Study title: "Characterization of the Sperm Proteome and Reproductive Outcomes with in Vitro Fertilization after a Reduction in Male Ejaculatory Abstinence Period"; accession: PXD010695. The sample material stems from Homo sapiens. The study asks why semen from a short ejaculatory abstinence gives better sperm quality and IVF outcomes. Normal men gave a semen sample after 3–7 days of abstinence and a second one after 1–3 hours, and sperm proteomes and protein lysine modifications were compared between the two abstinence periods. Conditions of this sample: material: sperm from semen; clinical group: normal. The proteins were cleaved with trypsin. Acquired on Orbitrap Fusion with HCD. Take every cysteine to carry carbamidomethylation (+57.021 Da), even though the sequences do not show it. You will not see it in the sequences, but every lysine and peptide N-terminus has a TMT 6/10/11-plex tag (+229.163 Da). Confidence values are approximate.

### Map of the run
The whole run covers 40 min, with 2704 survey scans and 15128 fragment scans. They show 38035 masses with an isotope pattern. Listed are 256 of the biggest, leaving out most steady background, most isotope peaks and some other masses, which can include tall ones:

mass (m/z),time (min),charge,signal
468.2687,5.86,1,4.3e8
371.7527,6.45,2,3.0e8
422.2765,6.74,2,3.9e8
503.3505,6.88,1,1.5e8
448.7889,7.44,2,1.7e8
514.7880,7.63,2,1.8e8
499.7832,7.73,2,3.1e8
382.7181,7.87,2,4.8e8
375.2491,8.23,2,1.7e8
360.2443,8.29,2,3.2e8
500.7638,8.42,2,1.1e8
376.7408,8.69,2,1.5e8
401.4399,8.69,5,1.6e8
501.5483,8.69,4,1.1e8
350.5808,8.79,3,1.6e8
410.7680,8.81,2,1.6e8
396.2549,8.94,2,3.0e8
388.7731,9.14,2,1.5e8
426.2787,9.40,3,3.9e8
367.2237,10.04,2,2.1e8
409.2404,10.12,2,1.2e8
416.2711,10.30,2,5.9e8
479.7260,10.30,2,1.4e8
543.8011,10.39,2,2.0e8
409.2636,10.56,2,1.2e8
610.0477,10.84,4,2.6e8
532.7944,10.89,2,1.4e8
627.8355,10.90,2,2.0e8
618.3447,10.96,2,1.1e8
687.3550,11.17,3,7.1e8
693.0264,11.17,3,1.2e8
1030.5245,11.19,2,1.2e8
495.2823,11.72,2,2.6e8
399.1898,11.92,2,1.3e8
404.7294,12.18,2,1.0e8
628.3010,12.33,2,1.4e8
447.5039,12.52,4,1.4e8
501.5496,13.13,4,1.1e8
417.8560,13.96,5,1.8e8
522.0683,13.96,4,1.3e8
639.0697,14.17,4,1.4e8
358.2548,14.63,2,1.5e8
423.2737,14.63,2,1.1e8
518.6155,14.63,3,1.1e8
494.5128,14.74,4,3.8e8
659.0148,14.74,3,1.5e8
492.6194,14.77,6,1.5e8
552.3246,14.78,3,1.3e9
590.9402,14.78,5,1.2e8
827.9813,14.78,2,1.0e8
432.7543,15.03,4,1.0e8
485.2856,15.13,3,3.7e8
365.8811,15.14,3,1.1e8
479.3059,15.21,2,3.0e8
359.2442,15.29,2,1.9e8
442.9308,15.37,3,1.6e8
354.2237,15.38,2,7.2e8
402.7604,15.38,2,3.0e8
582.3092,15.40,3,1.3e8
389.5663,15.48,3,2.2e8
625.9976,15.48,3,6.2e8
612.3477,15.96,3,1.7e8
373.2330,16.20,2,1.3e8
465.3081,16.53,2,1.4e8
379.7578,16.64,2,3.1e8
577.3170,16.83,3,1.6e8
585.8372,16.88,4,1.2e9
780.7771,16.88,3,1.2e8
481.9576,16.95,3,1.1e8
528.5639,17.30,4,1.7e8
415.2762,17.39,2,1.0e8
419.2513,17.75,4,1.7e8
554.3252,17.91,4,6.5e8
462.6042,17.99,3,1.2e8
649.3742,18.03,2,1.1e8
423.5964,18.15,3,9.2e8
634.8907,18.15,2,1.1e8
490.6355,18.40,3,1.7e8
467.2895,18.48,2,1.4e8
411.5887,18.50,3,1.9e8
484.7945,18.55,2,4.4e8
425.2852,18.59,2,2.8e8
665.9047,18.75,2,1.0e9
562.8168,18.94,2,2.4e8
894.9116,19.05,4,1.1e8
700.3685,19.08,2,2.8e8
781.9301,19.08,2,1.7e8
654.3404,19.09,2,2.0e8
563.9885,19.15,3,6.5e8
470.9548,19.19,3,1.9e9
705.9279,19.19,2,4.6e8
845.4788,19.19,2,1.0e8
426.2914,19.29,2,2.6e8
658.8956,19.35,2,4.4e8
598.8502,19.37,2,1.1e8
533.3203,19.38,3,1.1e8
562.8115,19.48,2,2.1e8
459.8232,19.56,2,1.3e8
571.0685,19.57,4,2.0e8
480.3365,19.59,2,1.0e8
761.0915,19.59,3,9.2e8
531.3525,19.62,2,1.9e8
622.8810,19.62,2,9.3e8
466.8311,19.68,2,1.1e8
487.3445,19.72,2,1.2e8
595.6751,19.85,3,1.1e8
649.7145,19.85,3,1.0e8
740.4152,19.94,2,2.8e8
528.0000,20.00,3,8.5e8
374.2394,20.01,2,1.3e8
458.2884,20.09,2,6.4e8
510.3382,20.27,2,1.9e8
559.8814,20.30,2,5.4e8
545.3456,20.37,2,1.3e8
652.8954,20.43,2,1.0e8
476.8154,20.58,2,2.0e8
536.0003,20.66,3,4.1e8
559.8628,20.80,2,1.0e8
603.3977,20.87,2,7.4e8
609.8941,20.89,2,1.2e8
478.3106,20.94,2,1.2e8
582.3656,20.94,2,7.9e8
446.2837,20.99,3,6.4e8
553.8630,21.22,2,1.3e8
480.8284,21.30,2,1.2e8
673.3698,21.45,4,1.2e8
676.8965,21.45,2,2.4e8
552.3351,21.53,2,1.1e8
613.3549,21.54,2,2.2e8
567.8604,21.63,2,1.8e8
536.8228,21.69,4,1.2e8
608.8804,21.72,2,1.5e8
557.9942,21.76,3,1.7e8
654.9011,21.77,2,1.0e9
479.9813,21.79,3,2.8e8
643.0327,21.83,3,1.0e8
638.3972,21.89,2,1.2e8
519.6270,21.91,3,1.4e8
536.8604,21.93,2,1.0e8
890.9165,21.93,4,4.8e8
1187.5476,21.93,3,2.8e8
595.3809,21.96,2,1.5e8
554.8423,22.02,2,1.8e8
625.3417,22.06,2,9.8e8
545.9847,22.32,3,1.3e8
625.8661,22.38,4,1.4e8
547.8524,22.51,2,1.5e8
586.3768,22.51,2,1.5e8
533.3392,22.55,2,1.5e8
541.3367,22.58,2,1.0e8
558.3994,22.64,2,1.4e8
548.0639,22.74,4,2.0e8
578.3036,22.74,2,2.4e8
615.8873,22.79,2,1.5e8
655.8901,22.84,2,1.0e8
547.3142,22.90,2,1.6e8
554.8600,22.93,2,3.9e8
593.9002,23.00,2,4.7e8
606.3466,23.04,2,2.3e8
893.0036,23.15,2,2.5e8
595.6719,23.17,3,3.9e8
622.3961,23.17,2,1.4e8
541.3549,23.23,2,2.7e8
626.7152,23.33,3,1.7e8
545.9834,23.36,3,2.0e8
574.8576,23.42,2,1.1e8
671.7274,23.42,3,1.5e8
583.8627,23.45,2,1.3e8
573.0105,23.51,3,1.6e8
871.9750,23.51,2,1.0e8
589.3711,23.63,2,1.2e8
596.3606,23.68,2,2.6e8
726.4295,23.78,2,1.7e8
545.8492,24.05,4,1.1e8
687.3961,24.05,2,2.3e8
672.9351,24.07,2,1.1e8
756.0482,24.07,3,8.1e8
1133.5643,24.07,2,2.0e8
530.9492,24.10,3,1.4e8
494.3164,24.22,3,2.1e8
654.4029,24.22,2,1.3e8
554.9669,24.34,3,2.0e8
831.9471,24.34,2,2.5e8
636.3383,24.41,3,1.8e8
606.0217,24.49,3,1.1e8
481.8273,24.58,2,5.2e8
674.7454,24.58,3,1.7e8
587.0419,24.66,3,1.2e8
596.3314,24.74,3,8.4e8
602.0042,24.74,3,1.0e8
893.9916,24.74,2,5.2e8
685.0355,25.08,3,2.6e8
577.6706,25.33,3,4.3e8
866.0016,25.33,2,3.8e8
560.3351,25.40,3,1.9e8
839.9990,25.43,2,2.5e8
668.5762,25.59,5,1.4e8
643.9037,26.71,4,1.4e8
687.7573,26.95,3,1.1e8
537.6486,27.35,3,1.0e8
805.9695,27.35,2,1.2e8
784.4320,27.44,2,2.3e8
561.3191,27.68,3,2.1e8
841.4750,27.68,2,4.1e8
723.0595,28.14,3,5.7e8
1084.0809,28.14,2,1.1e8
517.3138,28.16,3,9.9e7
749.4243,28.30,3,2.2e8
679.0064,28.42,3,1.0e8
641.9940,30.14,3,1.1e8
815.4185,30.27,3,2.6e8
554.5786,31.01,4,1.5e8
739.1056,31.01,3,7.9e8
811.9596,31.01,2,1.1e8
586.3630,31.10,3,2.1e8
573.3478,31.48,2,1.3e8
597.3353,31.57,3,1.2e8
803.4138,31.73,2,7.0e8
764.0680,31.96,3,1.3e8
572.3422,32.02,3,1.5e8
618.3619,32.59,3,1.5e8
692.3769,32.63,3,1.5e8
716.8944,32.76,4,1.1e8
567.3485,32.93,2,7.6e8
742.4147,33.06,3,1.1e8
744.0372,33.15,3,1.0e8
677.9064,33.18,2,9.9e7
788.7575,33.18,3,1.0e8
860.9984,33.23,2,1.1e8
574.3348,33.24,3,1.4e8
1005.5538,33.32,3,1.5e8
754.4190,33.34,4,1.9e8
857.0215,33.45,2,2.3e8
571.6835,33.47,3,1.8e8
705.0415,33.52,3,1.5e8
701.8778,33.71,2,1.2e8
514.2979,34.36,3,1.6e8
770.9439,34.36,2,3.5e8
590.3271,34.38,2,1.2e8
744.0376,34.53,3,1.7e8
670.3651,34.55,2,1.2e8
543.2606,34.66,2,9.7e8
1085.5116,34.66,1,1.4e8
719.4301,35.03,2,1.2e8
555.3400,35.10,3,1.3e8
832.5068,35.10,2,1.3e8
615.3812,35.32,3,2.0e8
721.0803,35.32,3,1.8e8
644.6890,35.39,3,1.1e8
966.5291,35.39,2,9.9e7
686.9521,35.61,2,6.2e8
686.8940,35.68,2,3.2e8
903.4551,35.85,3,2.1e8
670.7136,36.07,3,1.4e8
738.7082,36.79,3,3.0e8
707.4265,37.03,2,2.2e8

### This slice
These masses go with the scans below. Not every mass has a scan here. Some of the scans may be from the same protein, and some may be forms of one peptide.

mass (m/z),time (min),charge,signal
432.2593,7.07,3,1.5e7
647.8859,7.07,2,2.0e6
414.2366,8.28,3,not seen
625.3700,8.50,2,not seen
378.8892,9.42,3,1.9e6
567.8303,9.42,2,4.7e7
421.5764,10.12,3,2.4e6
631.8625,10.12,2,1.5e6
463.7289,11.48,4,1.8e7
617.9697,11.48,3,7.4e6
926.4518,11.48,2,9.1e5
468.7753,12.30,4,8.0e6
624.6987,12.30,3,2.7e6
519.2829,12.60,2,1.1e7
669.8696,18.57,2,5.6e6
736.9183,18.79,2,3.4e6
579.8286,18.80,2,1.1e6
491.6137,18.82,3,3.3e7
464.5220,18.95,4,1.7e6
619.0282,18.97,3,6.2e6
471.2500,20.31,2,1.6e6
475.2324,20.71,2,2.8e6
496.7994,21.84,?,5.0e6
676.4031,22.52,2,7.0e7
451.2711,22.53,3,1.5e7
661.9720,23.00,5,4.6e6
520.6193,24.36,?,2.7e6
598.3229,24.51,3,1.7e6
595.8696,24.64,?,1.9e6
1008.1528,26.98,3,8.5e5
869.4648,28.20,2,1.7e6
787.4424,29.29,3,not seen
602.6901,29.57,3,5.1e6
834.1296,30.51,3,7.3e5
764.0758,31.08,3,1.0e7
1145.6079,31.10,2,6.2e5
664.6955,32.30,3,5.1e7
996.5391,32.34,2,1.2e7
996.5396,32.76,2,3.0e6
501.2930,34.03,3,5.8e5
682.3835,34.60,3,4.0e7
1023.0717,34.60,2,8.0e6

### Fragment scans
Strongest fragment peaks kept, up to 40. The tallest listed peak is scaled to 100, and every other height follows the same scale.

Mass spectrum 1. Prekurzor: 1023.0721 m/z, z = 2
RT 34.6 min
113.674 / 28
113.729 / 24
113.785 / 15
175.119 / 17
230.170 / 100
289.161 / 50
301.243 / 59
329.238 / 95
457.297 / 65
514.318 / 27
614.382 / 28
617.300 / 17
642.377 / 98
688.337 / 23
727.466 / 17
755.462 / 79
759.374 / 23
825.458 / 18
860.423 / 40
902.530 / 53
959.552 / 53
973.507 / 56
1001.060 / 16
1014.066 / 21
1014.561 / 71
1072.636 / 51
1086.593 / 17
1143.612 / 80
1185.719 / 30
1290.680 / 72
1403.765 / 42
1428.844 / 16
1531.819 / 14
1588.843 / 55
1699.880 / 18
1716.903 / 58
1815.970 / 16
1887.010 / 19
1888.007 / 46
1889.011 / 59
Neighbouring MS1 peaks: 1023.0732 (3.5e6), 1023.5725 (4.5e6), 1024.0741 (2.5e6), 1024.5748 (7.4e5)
Fragment matches: y1 = 175.119; whole tag = 230.170; y3 = 289.161; a1 = 301.243; b1 = 329.238; b2 = 457.297; b3 = 514.318; a4 = 614.382; y6 = 617.300; b4 = 642.377; y7 = 688.337; a5 = 727.466; b5 = 755.462; y8 = 759.374; y9 = 860.423; b6 = 902.530; b7 = 959.552; y10 = 973.507; precursor-H2O++ = 1014.066; precursor-NH3++ = 1014.561; b8 = 1072.636; y11 = 1086.593; y12 = 1143.612; b9 = 1185.719; y13 = 1290.680; y14 = 1403.765; b12 = 1428.844; y15 = 1531.819; y16 = 1588.843; y17-NH3 = 1699.880; y17 = 1716.903
Match: VQGQLFGILTAAAQEGGR (very high)

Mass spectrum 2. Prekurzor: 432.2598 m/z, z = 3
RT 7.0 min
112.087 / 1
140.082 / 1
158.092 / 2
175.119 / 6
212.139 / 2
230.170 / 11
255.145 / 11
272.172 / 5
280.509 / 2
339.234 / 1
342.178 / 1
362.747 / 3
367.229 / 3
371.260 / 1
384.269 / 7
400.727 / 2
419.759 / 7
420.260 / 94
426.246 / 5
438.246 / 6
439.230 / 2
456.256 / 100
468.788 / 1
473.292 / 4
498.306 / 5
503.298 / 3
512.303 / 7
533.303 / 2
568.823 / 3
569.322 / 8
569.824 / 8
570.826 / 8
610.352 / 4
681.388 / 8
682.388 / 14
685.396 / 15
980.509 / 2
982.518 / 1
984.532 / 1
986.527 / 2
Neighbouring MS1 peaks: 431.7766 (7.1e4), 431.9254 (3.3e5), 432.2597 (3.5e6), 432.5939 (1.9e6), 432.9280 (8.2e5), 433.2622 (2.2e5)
Fragment matches: immonium R-NH3 = 112.087; y1-NH3 = 158.092; y1 = 175.119; whole tag = 230.170; y2-NH3 = 255.145; y2 = 272.172; a1 = 339.234; y3-NH3 = 342.178; b2++ = 362.747; b1 = 367.229; b3++ = 420.260; y4-H2O = 438.246; y4-NH3 = 439.230; y4 = 456.256; b4++ = 468.788; KD internal = 473.292; b5-H2O++ = 503.298; b5++ = 512.303
Match: HKDPSPR (very high)

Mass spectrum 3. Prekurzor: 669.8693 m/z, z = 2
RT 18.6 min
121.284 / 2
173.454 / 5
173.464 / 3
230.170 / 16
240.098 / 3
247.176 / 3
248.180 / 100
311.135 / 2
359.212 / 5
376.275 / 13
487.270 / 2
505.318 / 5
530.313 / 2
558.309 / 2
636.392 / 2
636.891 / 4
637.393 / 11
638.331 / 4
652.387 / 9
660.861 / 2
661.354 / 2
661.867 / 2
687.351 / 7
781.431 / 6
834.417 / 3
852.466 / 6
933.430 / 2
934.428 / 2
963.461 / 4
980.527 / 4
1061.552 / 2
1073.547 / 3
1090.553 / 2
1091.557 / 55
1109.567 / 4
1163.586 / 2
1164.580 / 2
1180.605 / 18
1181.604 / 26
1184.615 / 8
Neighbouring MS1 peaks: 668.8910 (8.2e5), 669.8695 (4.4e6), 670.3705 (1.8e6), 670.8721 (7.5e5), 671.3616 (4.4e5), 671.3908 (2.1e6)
Fragment matches: whole tag = 230.170; y1 = 376.275; b3 = 487.270; y2 = 505.318; y3 = 652.387; precursor-H2O++ = 660.861; precursor-NH3++ = 661.354; b5 = 687.351; b6 = 834.417; y5 = 852.466; b7 = 963.461
Match: AGEEAFEK (moderate); alternatively AGEAEFEK (very low)
Two adjacent residues could be the other way round.

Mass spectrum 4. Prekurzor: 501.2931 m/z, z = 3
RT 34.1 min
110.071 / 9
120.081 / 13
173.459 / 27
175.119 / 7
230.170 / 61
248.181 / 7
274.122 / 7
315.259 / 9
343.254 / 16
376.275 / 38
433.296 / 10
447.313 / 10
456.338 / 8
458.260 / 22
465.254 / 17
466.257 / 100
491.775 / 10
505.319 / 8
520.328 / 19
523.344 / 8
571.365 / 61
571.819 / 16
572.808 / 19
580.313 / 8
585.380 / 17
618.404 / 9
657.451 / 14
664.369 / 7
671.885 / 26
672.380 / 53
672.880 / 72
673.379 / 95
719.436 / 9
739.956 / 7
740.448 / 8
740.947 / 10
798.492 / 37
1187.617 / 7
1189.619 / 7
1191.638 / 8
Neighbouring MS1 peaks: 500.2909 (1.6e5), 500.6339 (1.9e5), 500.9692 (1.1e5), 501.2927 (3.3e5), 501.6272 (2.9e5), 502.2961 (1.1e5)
Fragment matches: immonium F = 120.081; whole tag = 230.170; a1 = 315.259; b1 = 343.254; y1 = 376.275; y2 = 433.296; b2 = 456.338; y6++ = 466.257; y3 = 520.328; b3 = 571.365; y8++ = 580.313
Match: LIDFLESGK plus a sodium ion in place of a proton (+21.982 Da), site not determined (high)

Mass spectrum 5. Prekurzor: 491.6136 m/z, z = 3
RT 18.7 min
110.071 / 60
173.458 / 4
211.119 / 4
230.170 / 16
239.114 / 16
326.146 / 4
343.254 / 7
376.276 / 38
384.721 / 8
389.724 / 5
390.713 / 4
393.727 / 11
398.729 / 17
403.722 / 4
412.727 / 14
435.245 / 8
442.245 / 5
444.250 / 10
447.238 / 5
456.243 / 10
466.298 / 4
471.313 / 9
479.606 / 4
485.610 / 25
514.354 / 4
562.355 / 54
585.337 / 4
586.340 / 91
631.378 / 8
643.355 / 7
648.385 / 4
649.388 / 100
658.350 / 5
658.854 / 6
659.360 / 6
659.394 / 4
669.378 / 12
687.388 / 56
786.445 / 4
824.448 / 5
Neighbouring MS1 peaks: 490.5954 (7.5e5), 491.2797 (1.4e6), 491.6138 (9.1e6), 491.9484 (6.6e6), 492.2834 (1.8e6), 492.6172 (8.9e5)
Fragment matches: immonium H = 110.071; TH-CO internal = 211.119; whole tag = 230.170; TH internal = 239.114; THS internal = 326.146; b1 = 343.254; y1 = 376.276; y4-H2O++ = 384.721; y4++ = 393.727; b5-H2O++ = 403.722; b5++ = 412.727; y5-H2O++ = 435.245; y5++ = 444.250; b6-H2O++ = 447.238; b6++ = 456.243; b2 = 471.313; precursor-H2O+++ = 485.610; y2 = 562.355; b3 = 586.340; y3-H2O = 631.378; y3 = 649.388; a4 = 659.394; b4-H2O = 669.378; b4 = 687.388; y4 = 786.445; b5 = 824.448
Match: LQDTHSWK (very high)

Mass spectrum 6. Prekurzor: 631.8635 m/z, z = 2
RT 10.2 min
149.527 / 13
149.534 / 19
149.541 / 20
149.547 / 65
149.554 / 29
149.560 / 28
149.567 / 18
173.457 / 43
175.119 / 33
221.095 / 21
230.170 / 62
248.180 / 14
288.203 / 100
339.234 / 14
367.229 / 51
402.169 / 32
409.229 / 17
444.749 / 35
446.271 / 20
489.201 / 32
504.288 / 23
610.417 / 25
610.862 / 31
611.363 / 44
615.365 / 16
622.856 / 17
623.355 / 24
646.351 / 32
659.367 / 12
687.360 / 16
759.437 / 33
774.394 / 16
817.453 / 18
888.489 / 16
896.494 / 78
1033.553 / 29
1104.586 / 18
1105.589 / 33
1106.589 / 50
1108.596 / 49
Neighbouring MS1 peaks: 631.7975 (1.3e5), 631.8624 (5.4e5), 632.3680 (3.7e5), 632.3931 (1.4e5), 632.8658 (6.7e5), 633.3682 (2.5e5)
Fragment matches: y1 = 175.119; whole tag = 230.170; a1 = 339.234; b1 = 367.229; b5++ = 409.229; b6++ = 444.749; y4 = 446.271; b2 = 504.288; precursor-H2O++ = 622.856; precursor-H2O++ 13C = 623.355; y6 = 646.351; y7 = 759.437; b5 = 817.453; b6 = 888.489; y8 = 896.494
Match: HHLAEAISR (very high)

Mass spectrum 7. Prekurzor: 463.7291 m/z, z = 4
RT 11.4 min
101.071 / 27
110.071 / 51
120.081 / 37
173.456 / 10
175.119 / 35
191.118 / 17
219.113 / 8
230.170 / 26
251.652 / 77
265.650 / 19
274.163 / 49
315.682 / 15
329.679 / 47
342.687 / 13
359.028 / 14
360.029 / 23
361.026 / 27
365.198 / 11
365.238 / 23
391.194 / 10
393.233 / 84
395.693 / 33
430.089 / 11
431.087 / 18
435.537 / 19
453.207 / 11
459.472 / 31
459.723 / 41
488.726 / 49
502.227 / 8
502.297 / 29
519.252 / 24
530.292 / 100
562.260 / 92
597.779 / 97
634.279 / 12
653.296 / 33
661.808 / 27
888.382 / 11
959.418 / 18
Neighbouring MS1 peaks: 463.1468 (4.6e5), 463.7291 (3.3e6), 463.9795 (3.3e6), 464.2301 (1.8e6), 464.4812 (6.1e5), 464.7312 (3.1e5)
Fragment matches: immonium Q = 101.071; immonium H = 110.071; immonium F = 120.081; y1 = 175.119; AF-CO internal = 191.118; AF internal = 219.113; whole tag = 230.170; b2++ = 265.650; b3++ = 329.679; b4++ = 365.198; a1 = 365.238; y3 = 391.194; b1 = 393.233; y6++ = 395.693; y7++ = 453.207; precursor-NH3++++ = 459.472; precursor-NH3++++ 13C = 459.723; y8++ = 488.726; y4-NH3 = 502.227; a2 = 502.297; y4 = 519.252; b2 = 530.292; y9++ = 562.260; y10++ = 597.779; y5 = 634.279; y11-NH3++ = 653.296; y11++ = 661.808; y7-NH3 = 888.382; y8-NH3 = 959.418
Match: YHQAFADRDQSER (very high)

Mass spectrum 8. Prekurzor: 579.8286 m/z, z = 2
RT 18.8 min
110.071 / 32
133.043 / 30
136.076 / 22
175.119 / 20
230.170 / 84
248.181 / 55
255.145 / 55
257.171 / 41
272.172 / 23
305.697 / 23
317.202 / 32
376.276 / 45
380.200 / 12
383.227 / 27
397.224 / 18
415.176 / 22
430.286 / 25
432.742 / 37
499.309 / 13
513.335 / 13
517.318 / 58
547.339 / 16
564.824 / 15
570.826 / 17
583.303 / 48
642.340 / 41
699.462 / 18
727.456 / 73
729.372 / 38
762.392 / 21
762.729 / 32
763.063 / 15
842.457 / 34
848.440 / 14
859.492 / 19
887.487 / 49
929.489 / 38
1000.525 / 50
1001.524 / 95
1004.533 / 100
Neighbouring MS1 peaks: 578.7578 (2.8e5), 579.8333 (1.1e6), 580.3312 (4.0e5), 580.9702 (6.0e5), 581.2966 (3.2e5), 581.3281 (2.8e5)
Fragment matches: immonium C(cam) = 133.043; y1 = 175.119; whole tag = 230.170; y2-NH3 = 255.145; y2 = 272.172; b1 = 317.202; y3-NH3 = 415.176; b2 = 430.286; b3-H2O = 499.309; b3 = 517.318; precursor-H2O++ = 570.826; y5 = 642.340; a5 = 699.462; b5 = 727.456; y6 = 729.372; y7 = 842.457; a6 = 859.492; b6 = 887.487
Match: SLSPICPR (very high)

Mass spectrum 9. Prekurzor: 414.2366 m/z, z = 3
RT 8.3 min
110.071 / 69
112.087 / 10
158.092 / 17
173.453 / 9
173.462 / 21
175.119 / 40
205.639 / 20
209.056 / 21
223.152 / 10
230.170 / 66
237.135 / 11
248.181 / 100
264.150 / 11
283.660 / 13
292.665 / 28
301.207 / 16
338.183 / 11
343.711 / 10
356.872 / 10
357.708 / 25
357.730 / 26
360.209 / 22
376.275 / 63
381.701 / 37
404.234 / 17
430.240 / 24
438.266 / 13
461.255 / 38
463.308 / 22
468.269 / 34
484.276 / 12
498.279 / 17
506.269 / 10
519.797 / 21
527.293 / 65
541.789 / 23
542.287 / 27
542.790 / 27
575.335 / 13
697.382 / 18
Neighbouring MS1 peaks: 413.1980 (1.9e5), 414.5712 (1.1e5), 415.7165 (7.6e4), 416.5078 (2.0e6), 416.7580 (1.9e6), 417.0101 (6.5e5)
Fragment matches: immonium R-NH3 = 112.087; y1-NH3 = 158.092; y1 = 175.119; whole tag = 230.170; y5++ = 264.150; b5++ = 357.708; b2 = 404.234; y4 = 430.240; b3 = 461.255; b8++ = 498.279; y5 = 527.293; b5-NH3 = 697.382
Match: SSGPRPPSAR (very high)

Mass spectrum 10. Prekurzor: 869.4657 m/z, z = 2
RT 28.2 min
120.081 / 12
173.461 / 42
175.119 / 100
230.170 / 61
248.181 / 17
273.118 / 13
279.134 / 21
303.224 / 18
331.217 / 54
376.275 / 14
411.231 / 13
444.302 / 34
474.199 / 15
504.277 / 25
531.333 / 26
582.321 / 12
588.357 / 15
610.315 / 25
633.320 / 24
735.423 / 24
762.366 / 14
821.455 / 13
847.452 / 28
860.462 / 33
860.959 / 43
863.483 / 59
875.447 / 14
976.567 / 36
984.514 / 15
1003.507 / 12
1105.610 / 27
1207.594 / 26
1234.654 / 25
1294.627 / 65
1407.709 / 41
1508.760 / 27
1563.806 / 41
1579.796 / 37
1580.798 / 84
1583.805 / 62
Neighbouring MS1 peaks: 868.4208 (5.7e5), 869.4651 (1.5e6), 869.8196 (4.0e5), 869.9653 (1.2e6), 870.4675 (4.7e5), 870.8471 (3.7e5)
Fragment matches: immonium F = 120.081; y1 = 175.119; whole tag = 230.170; y2-NH3 = 273.118; a1 = 303.224; b1 = 331.217; b2 = 444.302; y4 = 504.277; b3 = 531.333; b4 = 588.357; y5 = 633.320; b5 = 735.423; y6 = 762.366; precursor-H2O++ = 860.462; precursor-NH3++ = 860.959; b6 = 863.483; y7 = 875.447; b7 = 976.567; y8 = 1003.507; b8 = 1105.610; y10 = 1207.594; b9 = 1234.654; y11 = 1294.627; y12 = 1407.709; b12 = 1563.806
Match: TISGFQIEETIDR (very high)

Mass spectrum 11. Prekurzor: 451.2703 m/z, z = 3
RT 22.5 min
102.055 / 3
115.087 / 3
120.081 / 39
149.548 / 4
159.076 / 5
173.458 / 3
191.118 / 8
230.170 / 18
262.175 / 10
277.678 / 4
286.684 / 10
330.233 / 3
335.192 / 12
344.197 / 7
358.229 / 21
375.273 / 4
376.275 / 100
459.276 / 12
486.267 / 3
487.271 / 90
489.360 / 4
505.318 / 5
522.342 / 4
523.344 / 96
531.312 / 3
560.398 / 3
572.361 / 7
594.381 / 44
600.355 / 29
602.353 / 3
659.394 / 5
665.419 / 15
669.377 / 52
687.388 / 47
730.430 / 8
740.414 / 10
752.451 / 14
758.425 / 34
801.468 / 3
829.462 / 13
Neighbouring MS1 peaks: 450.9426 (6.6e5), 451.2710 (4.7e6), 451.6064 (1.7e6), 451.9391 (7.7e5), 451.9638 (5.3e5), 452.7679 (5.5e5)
Fragment matches: immonium E = 102.055; immonium F = 120.081; SA internal = 159.076; whole tag = 230.170; y2++ = 262.175; a1 = 330.233; b1 = 358.229; y1 = 376.275; a2 = 459.276; b2 = 487.271; y2 = 523.344; a3 = 572.361; y3 = 594.381; b3 = 600.355; a4 = 659.394; y4 = 665.419; b4-H2O = 669.377; b4 = 687.388; a5 = 730.430; b5-H2O = 740.414; y5 = 752.451; b5 = 758.425; a6 = 801.468; b6 = 829.462
Match: QEISAAFK (very high)

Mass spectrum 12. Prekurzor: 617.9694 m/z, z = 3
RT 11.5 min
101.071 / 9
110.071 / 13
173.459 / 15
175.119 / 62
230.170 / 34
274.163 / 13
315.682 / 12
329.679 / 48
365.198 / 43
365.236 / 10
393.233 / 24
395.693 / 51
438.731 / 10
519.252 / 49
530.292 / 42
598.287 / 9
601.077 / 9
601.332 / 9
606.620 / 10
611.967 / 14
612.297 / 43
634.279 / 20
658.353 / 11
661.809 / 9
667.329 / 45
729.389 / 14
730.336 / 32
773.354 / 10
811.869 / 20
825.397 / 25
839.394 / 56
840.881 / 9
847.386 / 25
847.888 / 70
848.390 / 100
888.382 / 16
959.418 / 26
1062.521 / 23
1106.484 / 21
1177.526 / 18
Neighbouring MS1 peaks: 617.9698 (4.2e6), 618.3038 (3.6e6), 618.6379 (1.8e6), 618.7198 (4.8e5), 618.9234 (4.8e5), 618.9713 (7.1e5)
Same neutral mass as scan 7, in a different charge state and at about the same time. The peaks in common include scan 7's b2, b3++, b4++, y1, y4, y5, y6++ and y11++.
Fragment matches: immonium Q = 101.071; immonium H = 110.071; y1 = 175.119; whole tag = 230.170; b3++ = 329.679; b4++ = 365.198; a1 = 365.236; b1 = 393.233; y6++ = 395.693; b5++ = 438.731; y4 = 519.252; b2 = 530.292; precursor-H2O+++ = 611.967; precursor-NH3+++ = 612.297; y5 = 634.279; b3 = 658.353; y11++ = 661.809; b9++ = 667.329; b4 = 729.389; y12++ = 730.336; y6-NH3 = 773.354; b12++ = 839.394; y7-NH3 = 888.382; y8-NH3 = 959.418; b7 = 1062.521; y9-NH3 = 1106.484; y10-NH3 = 1177.526
Match: YHQAFADRDQSER (very high)

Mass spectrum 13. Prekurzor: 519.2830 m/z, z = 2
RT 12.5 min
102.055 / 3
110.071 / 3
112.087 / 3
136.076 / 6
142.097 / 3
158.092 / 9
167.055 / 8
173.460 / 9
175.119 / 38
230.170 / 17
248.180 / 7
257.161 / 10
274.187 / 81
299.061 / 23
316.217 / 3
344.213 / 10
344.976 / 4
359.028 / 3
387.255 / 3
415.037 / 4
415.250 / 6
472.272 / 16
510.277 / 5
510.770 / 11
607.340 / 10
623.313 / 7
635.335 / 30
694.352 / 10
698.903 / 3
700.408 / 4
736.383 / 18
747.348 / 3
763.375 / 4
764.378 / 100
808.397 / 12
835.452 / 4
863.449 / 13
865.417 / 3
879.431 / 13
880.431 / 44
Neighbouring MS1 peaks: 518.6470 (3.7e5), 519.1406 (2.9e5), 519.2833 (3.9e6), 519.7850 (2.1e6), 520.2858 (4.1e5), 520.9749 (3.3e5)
Fragment matches: immonium E = 102.055; immonium R-NH3 = 112.087; immonium Y = 136.076; y1-NH3 = 158.092; y1 = 175.119; whole tag = 230.170; y2-NH3 = 257.161; y2 = 274.187; a1 = 316.217; b1 = 344.213; a2 = 387.255; b2 = 415.250; b3 = 472.272; precursor-H2O++ = 510.277; precursor-NH3++ = 510.770; a4 = 607.340; y5 = 623.313; b4 = 635.335; y6 = 694.352; a5 = 736.383; b5-NH3 = 747.348; b5 = 764.378; a6 = 835.452; b6 = 863.449
Match: NAGYEVR (very high)

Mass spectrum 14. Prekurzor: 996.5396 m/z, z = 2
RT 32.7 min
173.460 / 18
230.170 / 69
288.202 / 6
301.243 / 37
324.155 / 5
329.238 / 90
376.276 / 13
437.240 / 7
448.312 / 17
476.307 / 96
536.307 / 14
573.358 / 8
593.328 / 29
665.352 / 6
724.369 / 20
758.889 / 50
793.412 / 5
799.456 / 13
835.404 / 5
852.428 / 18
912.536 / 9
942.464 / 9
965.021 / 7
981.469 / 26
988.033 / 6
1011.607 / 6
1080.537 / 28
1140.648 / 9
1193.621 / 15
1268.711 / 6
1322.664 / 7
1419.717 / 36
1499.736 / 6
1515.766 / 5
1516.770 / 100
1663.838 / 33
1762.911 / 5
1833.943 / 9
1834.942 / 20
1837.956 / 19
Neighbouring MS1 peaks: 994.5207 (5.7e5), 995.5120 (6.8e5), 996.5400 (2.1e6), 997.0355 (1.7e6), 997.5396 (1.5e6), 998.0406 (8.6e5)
Fragment matches: whole tag = 230.170; a1 = 301.243; PPE internal = 324.155; b1 = 329.238; y1 = 376.276; PPEI internal = 437.240; a2 = 448.312; b2 = 476.307; y2 = 536.307; b3 = 573.358; y3 = 593.328; PPEIVE internal = 665.352; y4 = 724.369; y11++ = 758.889; b5 = 799.456; y5-NH3 = 835.404; y5 = 852.428; b6 = 912.536; y6 = 981.469; precursor-NH3++ = 988.033; b7 = 1011.607; y7 = 1080.537; b8 = 1140.648; y8 = 1193.621; b9 = 1268.711; y9 = 1322.664; y10 = 1419.717; y11-NH3 = 1499.736; y11 = 1516.770; y12 = 1663.838
Match: VFPPEIVEQMGCK (very high)

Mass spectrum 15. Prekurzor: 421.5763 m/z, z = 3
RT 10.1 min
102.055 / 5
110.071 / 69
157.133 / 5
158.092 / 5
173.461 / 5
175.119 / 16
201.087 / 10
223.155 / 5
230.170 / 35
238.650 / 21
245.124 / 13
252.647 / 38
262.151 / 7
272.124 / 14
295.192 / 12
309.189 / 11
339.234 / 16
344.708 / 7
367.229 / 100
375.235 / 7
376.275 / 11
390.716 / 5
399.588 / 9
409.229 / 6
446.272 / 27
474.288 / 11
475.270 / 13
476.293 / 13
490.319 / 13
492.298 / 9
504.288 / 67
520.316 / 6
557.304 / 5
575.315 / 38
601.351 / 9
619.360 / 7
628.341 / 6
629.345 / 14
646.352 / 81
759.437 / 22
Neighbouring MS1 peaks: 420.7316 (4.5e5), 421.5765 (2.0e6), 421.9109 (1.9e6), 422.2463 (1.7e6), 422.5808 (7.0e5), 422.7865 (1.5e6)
The same neutral mass as scan 6, in a different charge state and at about the same time. Shared peaks include that scan's b1, b2, b5++, y1, y4, y6 and y7.
Fragment matches: immonium E = 102.055; immonium H = 110.071; y1-NH3 = 158.092; y1 = 175.119; AE internal = 201.087; whole tag = 230.170; y2-NH3 = 245.124; b2++ = 252.647; y2 = 262.151; AEA internal = 272.124; b3++ = 309.189; a1 = 339.234; b4++ = 344.708; b1 = 367.229; y3 = 375.235; b5++ = 409.229; y4 = 446.272; a2 = 476.293; b2 = 504.288; y5-H2O = 557.304; y5 = 575.315; y6-H2O = 628.341; y6 = 646.352; y7 = 759.437
Match: HHLAEAISR (very high)

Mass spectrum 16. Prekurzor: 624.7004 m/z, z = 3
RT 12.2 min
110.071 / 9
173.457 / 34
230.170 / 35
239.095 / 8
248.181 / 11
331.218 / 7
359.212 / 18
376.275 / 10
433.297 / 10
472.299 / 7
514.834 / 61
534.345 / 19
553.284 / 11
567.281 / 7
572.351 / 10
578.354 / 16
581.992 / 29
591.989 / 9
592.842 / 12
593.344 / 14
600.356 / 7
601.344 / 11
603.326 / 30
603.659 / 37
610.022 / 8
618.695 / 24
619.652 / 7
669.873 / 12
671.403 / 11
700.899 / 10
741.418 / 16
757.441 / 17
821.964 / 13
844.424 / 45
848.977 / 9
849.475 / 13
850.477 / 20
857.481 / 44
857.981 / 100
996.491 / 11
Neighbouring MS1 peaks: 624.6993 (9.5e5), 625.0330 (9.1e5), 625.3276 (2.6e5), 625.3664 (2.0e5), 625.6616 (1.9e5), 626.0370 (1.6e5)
Fragment matches: immonium H = 110.071; whole tag = 230.170; a1 = 331.218; b1 = 359.212; y1 = 376.275; y2 = 433.297; b2 = 472.299; y5++ = 514.834; y3 = 534.345; y6++ = 572.351; b3 = 600.356; b6++ = 601.344; precursor-H2O+++ = 618.695; b7++ = 669.873; y4 = 671.403; y8++ = 700.899; y9++ = 757.441; b5 = 844.424
Match: EIQEDKHTGK (very high)

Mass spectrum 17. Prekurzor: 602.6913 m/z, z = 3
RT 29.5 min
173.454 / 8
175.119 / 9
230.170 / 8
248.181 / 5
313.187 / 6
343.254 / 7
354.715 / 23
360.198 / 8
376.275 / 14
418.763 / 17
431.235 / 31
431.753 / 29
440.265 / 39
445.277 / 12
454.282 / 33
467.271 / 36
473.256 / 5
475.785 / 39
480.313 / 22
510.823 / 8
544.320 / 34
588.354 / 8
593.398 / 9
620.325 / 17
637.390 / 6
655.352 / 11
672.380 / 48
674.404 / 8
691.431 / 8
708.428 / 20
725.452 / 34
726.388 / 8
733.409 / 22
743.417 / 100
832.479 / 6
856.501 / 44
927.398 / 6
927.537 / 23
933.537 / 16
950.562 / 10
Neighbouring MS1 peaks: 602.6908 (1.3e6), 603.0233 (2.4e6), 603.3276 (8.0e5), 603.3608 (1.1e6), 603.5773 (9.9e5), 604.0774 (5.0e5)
Fragment matches: y1 = 175.119; whole tag = 230.170; y5-NH3++ = 431.753; y5++ = 440.265; y6-NH3++ = 467.271; y6++ = 475.785; b4 = 672.380; b5 = 743.417; b6 = 856.501; b7 = 927.537; y6-NH3 = 933.537; y6 = 950.562
Match: AEIEALAALKM(+31.99)R (low)

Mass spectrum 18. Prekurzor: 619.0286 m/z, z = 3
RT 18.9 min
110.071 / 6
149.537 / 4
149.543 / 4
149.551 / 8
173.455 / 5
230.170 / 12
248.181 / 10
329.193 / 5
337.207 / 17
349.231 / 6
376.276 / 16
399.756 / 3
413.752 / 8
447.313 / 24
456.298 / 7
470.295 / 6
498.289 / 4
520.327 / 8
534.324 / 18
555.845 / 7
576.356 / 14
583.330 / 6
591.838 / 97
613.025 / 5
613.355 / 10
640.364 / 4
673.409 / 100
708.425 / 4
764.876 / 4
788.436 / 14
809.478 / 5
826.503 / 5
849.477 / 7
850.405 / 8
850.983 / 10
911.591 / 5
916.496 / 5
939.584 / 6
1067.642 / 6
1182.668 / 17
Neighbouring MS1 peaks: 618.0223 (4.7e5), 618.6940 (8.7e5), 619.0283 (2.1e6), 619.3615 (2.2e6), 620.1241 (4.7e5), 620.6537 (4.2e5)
Fragment matches: whole tag = 230.170; y4++ = 337.207; y1 = 376.276; b5++ = 413.752; y2 = 447.313; b6++ = 470.295; b2-NH3 = 498.289; b7++ = 534.324; y3 = 576.356; b8-NH3++ = 583.330; b8++ = 591.838; precursor-H2O+++ = 613.025; precursor-NH3+++ = 613.355; b9++ = 640.364; y4 = 673.409; b4-NH3 = 708.425; y5 = 788.436; b5-NH3 = 809.478; b5 = 826.503; a6 = 911.591; y6 = 916.496; b6 = 939.584; b7 = 1067.642; b8 = 1182.668
Match: REPITLQDPEAK (very high)

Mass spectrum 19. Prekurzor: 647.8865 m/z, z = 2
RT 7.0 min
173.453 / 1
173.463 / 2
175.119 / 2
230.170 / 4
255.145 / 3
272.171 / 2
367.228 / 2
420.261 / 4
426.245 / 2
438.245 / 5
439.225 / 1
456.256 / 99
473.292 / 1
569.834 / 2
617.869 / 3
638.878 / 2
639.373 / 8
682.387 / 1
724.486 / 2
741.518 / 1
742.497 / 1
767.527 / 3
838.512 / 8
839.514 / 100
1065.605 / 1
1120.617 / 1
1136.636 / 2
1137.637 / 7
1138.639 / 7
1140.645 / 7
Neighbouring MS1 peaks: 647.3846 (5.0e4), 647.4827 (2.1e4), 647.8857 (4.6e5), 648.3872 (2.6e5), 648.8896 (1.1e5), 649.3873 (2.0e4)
Same neutral mass as scan 2, in a different charge state and at about the same time. Shared peaks include that scan's b1, y1, y2 and y4.
Fragment matches: y1 = 175.119; whole tag = 230.170; y2-NH3 = 255.145; y2 = 272.171; b1 = 367.228; y4-H2O = 438.245; y4-NH3 = 439.225; y4 = 456.256; KD internal = 473.292; precursor-H2O++ = 638.878; precursor-NH3++ = 639.373; b2 = 724.486; b3 = 839.514
Match: HKDPSPR (very high)

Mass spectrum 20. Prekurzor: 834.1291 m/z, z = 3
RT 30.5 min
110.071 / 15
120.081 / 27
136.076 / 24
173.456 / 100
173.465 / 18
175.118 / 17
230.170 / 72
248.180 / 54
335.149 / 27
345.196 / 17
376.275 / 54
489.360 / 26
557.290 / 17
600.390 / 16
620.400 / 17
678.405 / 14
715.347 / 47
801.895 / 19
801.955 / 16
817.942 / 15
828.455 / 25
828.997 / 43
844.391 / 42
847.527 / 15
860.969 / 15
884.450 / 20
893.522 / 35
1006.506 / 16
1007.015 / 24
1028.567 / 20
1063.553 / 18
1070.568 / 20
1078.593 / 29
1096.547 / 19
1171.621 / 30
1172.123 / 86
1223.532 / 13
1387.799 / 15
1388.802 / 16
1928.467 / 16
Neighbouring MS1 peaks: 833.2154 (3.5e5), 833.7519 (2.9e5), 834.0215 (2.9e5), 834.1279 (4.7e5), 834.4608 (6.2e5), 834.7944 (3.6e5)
Fragment matches: whole tag = 230.170; b1 = 345.196; y1 = 376.275; y2 = 489.360; b8++ = 557.290; y3 = 620.400; b5 = 715.347; precursor-NH3+++ = 828.455; y12++ = 828.997; b6 = 844.391; y5 = 847.527; b14++ = 884.450; y13++ = 893.522; b16++ = 1006.506; b16++ 13C = 1007.015; y17++ = 1078.593; b8-NH3 = 1096.547; y10 = 1387.799; y10 13C = 1388.802
Match: DTGPDELRPMLAQNLMLK (very high)

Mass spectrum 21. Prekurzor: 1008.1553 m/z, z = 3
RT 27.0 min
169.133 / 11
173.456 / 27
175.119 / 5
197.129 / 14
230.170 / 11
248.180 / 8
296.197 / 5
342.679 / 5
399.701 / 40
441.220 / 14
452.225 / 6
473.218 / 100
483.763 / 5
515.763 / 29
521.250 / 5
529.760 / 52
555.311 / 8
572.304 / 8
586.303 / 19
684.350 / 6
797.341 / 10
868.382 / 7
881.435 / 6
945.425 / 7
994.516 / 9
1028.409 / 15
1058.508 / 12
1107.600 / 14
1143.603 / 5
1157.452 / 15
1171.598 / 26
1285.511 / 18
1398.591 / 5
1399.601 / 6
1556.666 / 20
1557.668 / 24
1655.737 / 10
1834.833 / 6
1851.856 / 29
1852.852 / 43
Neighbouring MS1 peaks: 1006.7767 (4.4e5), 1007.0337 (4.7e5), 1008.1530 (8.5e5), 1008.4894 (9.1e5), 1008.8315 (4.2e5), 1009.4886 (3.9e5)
Fragment matches: PV-CO internal = 169.133; y1 = 175.119; PV internal = 197.129; whole tag = 230.170; PVV internal = 296.197; b4++ = 342.679; b5++ = 399.701; y3 = 452.225; b6++ = 473.218; b7-NH3++ = 521.250; b7++ = 529.760; b3 = 555.311; b8++ = 586.303; b4 = 684.350; y6 = 797.341; y7 = 868.382; b6-CH4SO = 881.435; b6 = 945.425; b7-CH4SO = 994.516; y8 = 1028.409; b7 = 1058.508; b8-CH4SO = 1107.600; a8 = 1143.603; y9 = 1157.452; b8 = 1171.598; y10 = 1285.511; y11 = 1398.591; y11 13C = 1399.601; y13 = 1556.666; y13 13C = 1557.668; y14 = 1655.737; y16-NH3 = 1834.833; y16 = 1851.856; y16 13C = 1852.852
Match: TSHENM(+15.99)LIPVVGTLQECASEENYR (very high)

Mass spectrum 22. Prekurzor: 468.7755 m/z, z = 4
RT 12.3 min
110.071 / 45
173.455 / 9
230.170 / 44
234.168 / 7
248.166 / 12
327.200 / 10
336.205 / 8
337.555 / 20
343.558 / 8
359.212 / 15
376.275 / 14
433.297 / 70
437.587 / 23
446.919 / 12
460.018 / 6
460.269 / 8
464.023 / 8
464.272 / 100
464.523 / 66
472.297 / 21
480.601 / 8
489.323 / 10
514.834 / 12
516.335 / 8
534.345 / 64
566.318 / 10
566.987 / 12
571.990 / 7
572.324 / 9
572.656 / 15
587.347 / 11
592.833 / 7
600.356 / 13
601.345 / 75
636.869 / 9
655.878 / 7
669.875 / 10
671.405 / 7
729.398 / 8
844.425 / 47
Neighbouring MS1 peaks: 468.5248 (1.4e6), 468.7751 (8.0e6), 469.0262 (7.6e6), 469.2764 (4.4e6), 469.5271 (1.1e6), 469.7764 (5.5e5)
Same neutral mass as scan 16, in a different charge state and at about the same time. The peaks in common include scan 16's b5, b6++, b7++, y1, y2, y3, y4 and y5++.
Fragment matches: immonium H = 110.071; whole tag = 230.170; y4-H2O++ = 327.200; y4++ = 336.205; y5+++ = 343.558; b1 = 359.212; y1 = 376.275; y2 = 433.297; b7+++ = 446.919; precursor-H2O++++ = 464.272; precursor-NH3++++ = 464.523; b2 = 472.297; b8+++ = 480.601; y5++ = 514.834; y3-H2O = 516.335; y3 = 534.345; b6-NH3++ = 592.833; b3 = 600.356; b6++ = 601.345; y7++ = 636.869; b7++ = 669.875; y4 = 671.405; b4 = 729.398; b5 = 844.425
Match: EIQEDKHTGK (very high)

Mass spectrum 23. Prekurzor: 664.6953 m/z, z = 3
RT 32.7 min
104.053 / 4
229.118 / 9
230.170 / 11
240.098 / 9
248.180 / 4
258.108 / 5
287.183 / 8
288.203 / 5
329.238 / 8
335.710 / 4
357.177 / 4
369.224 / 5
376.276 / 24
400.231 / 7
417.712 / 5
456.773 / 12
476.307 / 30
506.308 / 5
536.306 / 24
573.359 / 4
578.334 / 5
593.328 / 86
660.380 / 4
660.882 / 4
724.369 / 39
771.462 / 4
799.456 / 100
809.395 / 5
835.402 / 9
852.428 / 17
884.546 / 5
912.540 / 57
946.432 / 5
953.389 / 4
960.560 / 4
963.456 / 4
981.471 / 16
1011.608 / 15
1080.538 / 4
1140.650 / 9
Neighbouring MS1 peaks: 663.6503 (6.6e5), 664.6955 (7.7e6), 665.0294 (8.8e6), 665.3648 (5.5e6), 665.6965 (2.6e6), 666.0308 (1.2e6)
Same neutral mass as scan 14, at another charge and at about the same time. Shared peaks include that scan's b8, y1, y2, y3, y4, y5, y6 and y7.
Fragment matches: immonium M = 104.053; VE internal = 229.118; whole tag = 230.170; EQ-H2O internal = 240.098; EQ internal = 258.108; b1 = 329.238; VEQ internal = 357.177; y1 = 376.276; b2 = 476.307; y2 = 536.306; b3 = 573.359; y3 = 593.328; y4 = 724.369; a5 = 771.462; b5 = 799.456; y5-NH3 = 835.402; y5 = 852.428; a6 = 884.546; b6 = 912.540; y6-H2O = 963.456; y6 = 981.471; b7 = 1011.608; y7 = 1080.538; b8 = 1140.650
Match: VFPPEIVEQMGCK (very high)

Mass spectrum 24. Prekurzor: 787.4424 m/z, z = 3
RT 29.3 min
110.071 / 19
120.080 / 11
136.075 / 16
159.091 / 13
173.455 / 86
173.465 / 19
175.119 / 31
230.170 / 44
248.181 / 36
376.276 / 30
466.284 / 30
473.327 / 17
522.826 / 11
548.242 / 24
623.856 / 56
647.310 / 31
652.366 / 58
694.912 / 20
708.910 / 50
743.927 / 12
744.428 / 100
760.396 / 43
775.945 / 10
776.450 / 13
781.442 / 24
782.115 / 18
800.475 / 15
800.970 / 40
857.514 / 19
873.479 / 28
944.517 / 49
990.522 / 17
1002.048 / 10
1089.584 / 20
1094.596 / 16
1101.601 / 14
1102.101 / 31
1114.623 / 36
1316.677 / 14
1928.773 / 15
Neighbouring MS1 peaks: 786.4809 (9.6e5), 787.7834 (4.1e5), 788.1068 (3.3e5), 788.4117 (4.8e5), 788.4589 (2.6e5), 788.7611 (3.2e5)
Fragment matches: y1 = 175.119; whole tag = 230.170; b4++ = 466.284; b5++ = 522.826; y5 = 548.242; b7++ = 623.856; y6 = 647.310; b8++ = 652.366; b9++ = 708.910; b10++ = 744.428; y7 = 760.396; precursor-H2O+++ = 781.442; b11++ = 800.970; b12++ = 857.514; y8 = 873.479; y9 = 944.517; y17++ = 1002.048; y11 = 1114.623; y13 = 1316.677
Match: QKSELSDGIAILVGSNDR (very high)

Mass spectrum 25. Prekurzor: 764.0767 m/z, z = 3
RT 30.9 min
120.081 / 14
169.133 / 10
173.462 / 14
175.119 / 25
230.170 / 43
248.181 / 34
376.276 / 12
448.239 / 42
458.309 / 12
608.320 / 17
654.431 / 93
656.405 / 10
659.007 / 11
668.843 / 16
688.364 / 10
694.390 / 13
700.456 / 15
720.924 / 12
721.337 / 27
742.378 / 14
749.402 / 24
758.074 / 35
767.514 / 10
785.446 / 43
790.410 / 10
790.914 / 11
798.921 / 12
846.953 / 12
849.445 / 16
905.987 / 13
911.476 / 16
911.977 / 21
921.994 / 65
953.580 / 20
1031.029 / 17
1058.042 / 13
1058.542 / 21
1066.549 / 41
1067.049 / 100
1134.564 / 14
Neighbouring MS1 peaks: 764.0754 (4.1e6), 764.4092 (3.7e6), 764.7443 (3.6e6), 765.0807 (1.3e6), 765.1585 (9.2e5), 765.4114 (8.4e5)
Fragment matches: immonium F = 120.081; y1 = 175.119; whole tag = 230.170; b1 = 448.239; y9++ = 656.405; b7++ = 668.843; y6 = 694.390; y10++ = 720.924; b4 = 721.337; b8++ = 742.378; precursor-H2O+++ = 758.074; y11++ = 785.446; b9-NH3++ = 790.410; b9-NH3++ 13C = 790.914; b9++ = 798.921; b10++ = 849.445; b11++ = 905.987; y14++ = 921.994
Match: W(+31.99)GTDEEKFITIFGTR (high)

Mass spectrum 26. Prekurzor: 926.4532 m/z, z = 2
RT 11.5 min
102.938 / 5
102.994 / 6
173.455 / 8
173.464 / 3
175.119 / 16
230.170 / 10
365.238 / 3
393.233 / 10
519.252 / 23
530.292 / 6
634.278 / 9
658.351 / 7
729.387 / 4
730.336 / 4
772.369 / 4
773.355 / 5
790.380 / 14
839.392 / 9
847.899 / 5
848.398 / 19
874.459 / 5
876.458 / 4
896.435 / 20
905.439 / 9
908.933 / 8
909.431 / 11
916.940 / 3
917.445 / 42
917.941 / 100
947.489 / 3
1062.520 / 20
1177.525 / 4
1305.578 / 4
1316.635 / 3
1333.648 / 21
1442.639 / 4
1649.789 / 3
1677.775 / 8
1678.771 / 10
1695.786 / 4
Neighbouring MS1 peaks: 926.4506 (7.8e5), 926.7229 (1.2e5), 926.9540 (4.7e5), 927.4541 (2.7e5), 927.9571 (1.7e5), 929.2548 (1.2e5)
The same neutral mass as scan 7, in a different charge state and at about the same time. Recurring here: scan 7's b1, b2, y1, y4 and y5.
Fragment matches: y1 = 175.119; whole tag = 230.170; a1 = 365.238; b1 = 393.233; y4 = 519.252; b2 = 530.292; y5 = 634.278; b3 = 658.351; b4 = 729.387; y12++ = 730.336; y6-H2O = 772.369; y6-NH3 = 773.355; y6 = 790.380; b12++ = 839.392; b5 = 876.458; precursor-H2O++ = 917.445; precursor-NH3++ = 917.941; b6 = 947.489; b7 = 1062.520; y10-NH3 = 1177.525; y11-NH3 = 1305.578; b9 = 1333.648; y12-NH3 = 1442.639; a12 = 1649.789; b12 = 1677.775; b12 13C = 1678.771
Match: YHQAFADRDQSER (very high)

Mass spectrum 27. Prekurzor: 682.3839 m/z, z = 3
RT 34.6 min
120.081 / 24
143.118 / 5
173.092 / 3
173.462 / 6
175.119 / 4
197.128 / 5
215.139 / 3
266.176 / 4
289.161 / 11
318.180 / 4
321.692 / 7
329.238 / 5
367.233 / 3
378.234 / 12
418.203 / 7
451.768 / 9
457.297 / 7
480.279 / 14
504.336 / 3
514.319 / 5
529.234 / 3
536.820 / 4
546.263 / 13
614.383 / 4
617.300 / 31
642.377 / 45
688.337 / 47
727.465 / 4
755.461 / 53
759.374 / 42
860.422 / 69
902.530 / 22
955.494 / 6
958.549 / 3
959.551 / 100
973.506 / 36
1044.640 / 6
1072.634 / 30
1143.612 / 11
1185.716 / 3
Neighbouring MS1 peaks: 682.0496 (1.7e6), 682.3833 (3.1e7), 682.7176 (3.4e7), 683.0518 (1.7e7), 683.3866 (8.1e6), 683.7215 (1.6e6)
Same neutral mass as scan 1, at another charge and at about the same time. Shared peaks include that scan's y1, y3, y6, y7, y8, y9, y10 and y12.
Fragment matches: immonium F = 120.081; TA internal = 173.092; y1 = 175.119; LT-H2O internal = 197.128; LT internal = 215.139; y3 = 289.161; LFG internal = 318.180; b1 = 329.238; y4 = 418.203; b2 = 457.297; b3 = 514.319; y5-NH3 = 529.234; y5 = 546.263; a4 = 614.383; y6 = 617.300; b4 = 642.377; y7 = 688.337; a5 = 727.465; b5 = 755.461; y8 = 759.374; y9 = 860.422; b6 = 902.530; y10-H2O = 955.494; b7 = 959.551; y10 = 973.506; a8 = 1044.640; b8 = 1072.634; y12 = 1143.612; b9 = 1185.716
Match: VQGQLFGILTAAAQEGGR (very high)

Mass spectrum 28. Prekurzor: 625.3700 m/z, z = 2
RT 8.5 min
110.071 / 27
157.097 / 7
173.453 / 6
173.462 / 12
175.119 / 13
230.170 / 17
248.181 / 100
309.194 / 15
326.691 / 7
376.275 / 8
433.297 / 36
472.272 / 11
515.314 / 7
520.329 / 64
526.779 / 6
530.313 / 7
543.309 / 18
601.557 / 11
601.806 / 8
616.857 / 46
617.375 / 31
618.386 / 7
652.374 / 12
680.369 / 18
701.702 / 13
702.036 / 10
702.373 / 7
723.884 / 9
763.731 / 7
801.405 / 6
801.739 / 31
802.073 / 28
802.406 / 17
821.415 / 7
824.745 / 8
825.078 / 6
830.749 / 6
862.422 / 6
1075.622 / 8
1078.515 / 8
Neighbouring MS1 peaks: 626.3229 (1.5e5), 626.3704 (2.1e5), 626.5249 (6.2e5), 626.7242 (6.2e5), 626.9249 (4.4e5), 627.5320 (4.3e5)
Fragment matches: immonium H = 110.071; y1 = 175.119; whole tag = 230.170; b2 = 515.314; precursor-NH3++ = 616.857; b3 = 652.374; b7 = 1075.622
Match: REHPNLVR (very low)

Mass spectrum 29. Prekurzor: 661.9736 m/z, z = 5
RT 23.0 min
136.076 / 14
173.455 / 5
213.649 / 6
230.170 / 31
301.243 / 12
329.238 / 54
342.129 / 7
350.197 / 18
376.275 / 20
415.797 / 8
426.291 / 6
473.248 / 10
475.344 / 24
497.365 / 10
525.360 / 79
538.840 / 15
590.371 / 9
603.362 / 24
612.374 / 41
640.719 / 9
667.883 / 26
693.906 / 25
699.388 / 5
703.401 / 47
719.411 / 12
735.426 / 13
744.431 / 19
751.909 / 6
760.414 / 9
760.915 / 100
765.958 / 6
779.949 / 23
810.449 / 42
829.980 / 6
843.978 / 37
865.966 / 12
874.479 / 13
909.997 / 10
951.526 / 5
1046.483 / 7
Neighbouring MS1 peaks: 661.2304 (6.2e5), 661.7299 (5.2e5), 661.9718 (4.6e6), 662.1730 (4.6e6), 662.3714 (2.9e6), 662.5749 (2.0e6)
Fragment matches: immonium Y = 136.076; whole tag = 230.170; a1 = 301.243; b1 = 329.238; PED internal = 342.129; y1 = 376.275; b2 = 426.291; y2 = 475.344; a3 = 497.365; b3 = 525.360; y5++ = 538.840; y3 = 590.371; y6++ = 603.362; b7++ = 612.374; y7++ = 667.883; b8++ = 693.906; PEDK internal = 699.388; y8++ = 703.401; y4 = 719.411; b9-H2O++ = 735.426; b9++ = 744.431; y9-H2O++ = 751.909; y9++ = 760.915; b10++ = 779.949; y10++ = 810.449; b11++ = 843.978; y11-NH3++ = 865.966; y11++ = 874.479; y12++ = 909.997
Match: VPVPEDKYTAQVDAEEKEDVK (very high)

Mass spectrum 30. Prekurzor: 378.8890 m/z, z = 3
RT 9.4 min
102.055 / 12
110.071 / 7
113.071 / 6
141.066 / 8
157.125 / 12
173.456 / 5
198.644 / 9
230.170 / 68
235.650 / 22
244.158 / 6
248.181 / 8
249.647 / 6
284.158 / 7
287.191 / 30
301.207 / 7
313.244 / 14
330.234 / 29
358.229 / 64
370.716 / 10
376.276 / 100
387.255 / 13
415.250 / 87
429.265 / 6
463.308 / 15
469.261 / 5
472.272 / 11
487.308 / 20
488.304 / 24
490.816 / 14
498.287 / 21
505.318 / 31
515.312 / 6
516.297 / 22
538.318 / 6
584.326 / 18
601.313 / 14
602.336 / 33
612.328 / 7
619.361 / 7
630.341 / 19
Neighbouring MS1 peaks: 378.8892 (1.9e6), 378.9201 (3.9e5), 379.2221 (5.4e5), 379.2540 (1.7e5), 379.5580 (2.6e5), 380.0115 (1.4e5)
Fragment matches: immonium E = 102.055; whole tag = 230.170; y2-H2O++ = 244.158; b1 = 287.191; a2 = 330.234; b2 = 358.229; y1 = 376.276; a3 = 387.255; b3 = 415.250; y2-H2O = 487.308; a4 = 488.304; b4-H2O = 498.287; y2 = 505.318; b4 = 516.297; y3-NH3 = 602.336; b5-H2O = 612.328; y3 = 619.361; b5 = 630.341
Match: GAGTNEK (very high)

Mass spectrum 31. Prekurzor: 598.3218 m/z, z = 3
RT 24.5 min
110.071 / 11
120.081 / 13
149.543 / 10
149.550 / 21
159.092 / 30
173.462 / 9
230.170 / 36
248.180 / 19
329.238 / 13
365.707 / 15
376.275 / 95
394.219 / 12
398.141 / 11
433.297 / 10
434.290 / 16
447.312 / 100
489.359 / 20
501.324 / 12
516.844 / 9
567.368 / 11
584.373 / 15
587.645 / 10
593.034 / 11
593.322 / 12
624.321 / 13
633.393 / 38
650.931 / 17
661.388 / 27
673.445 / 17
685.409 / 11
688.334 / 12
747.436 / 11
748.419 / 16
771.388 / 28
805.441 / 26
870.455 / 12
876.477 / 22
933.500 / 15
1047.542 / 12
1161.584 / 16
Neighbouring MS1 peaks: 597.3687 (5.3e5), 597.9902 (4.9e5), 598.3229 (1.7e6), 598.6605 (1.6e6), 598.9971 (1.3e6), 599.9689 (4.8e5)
Fragment matches: immonium F = 120.081; whole tag = 230.170; y1 = 376.275; y2 = 489.359; b4 = 624.321; b5 = 771.388; b6 = 870.455
Match: YSSGFVTADM(+15.99)IK (high)

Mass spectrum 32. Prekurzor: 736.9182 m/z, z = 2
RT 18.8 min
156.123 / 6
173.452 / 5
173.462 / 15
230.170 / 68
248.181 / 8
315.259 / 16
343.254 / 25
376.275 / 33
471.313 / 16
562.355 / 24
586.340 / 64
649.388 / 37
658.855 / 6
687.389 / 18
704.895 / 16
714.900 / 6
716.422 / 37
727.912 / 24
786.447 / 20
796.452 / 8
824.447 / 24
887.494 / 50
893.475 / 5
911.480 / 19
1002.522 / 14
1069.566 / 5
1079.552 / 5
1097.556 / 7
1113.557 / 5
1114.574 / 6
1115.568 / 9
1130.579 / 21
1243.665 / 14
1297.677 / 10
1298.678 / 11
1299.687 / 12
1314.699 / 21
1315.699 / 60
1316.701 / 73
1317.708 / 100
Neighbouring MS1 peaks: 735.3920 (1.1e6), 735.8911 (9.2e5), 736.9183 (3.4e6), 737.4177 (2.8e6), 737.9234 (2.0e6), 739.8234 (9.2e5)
The same neutral mass as scan 5, at another charge and at about the same time. The peaks in common include scan 5's b2, b3, b4, b5, y1, y2, y3 and y4.
Fragment matches: whole tag = 230.170; a1 = 315.259; b1 = 343.254; y1 = 376.275; b2 = 471.313; y2 = 562.355; b3 = 586.340; y3 = 649.388; b4 = 687.389; precursor-H2O++ = 727.912; y4 = 786.447; a5 = 796.452; b5 = 824.447; y5 = 887.494; b6-H2O = 893.475; b6 = 911.480; y6 = 1002.522; a7 = 1069.566; b7-H2O = 1079.552; b7 = 1097.556; y7-NH3 = 1113.557; y7 = 1130.579
Match: LQDTHSWK (very high)

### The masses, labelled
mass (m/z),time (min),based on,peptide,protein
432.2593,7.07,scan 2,HKDPSPR,SPATA18
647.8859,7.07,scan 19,HKDPSPR,SPATA18
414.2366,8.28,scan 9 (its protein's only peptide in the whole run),SSGPRPPSAR,UBXN2B (rests on one peptide)
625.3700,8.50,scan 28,REHPNLVR (only a guess),"TEKT4, if the peptide is right"
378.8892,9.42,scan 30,GAGTNEK,ANXA5
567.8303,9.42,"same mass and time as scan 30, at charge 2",GAGTNEK,ANXA5
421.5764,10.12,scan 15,HHLAEAISR,ODAD2
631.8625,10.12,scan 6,HHLAEAISR,ODAD2
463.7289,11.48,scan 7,YHQAFADRDQSER,TEKT4
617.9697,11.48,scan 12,YHQAFADRDQSER,TEKT4
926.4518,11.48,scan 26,YHQAFADRDQSER,TEKT4
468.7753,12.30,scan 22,EIQEDKHTGK,ODAD2
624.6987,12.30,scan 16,EIQEDKHTGK,ODAD2
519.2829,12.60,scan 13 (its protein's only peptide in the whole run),NAGYEVR,H1-7 (rests on one peptide)
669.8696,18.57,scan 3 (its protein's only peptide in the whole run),AGEEAFEK (uncertain),"NME9, if the peptide is right (rests on one peptide)"
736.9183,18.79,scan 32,LQDTHSWK,TEKT4
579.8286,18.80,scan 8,SLSPICPR,SPATA18
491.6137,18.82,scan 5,LQDTHSWK,TEKT4
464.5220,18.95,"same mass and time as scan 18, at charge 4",REPITLQDPEAK,CYB5R2
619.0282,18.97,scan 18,REPITLQDPEAK,CYB5R2
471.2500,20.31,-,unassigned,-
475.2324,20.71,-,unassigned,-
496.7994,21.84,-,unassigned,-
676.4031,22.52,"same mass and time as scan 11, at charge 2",QEISAAFK,ANXA5
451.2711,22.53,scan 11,QEISAAFK,ANXA5
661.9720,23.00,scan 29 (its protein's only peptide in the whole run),VPVPEDKYTAQVDAEEKEDVK,ATP5PD (rests on one peptide)
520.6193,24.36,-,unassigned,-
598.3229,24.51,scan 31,YSSGFVTADM(+15.99)IK,CYB5R2
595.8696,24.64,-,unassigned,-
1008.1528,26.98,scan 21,TSHENM(+15.99)LIPVVGTLQECASEENYR,ODAD2
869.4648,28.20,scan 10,TISGFQIEETIDR,ANXA5
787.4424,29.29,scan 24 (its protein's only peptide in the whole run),QKSELSDGIAILVGSNDR,TRIM55 (rests on one peptide)
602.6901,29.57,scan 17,AEIEALAALKM(+31.99)R (only a guess),"KIF1C, if the peptide is right"
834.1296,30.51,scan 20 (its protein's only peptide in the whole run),DTGPDELRPMLAQNLMLK,WDR19 (rests on one peptide)
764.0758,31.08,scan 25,W(+31.99)GTDEEKFITIFGTR,ANXA5
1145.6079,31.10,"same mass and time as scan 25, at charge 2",W(+31.99)GTDEEKFITIFGTR,ANXA5
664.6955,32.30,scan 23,VFPPEIVEQMGCK,NSF
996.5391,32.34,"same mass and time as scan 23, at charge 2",VFPPEIVEQMGCK,NSF
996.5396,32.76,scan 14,VFPPEIVEQMGCK,NSF
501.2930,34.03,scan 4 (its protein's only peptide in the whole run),LIDFLESGK with a sodium ion in place of a proton (+21.982 Da); the site is not settled,DDX17 (rests on one peptide)
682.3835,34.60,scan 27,VQGQLFGILTAAAQEGGR,SPATA18
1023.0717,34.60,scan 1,VQGQLFGILTAAAQEGGR,SPATA18

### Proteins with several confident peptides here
- Scans 1, 2, 8, 19 and 27: 3 peptides of Mitochondria-eating protein (SPATA18, Q8TC71). These scans cover residues 50-67, 111-117 and 507-514 of its 538 residues.
- Scans 5, 7, 12, 26 and 32: 2 peptides of Tektin-4 (TEKT4, Q8WW24). These scans cover residues 52-64 and 95-102 of its 435 residues. Scan 28 may belong here too.
- Scans 6, 15, 16, 21 and 22: 3 peptides of Outer dynein arm-docking complex subunit 2 (ODAD2, Q5T2S8). These scans cover residues 387-396, 643-666 and 940-948 of its 1044 residues.
- Scans 10, 11, 25 and 30: 4 peptides of Annexin A5 (ANXA5, P08758). These scans cover residues 51-58, 102-108, 187-201 and 215-227 of its 320 residues.
- Scans 18 and 31: 2 peptides of NADH-cytochrome b5 reductase 2 (CYB5R2, Q6BCY4). These scans cover residues 6-17 and 223-234 of its 276 residues.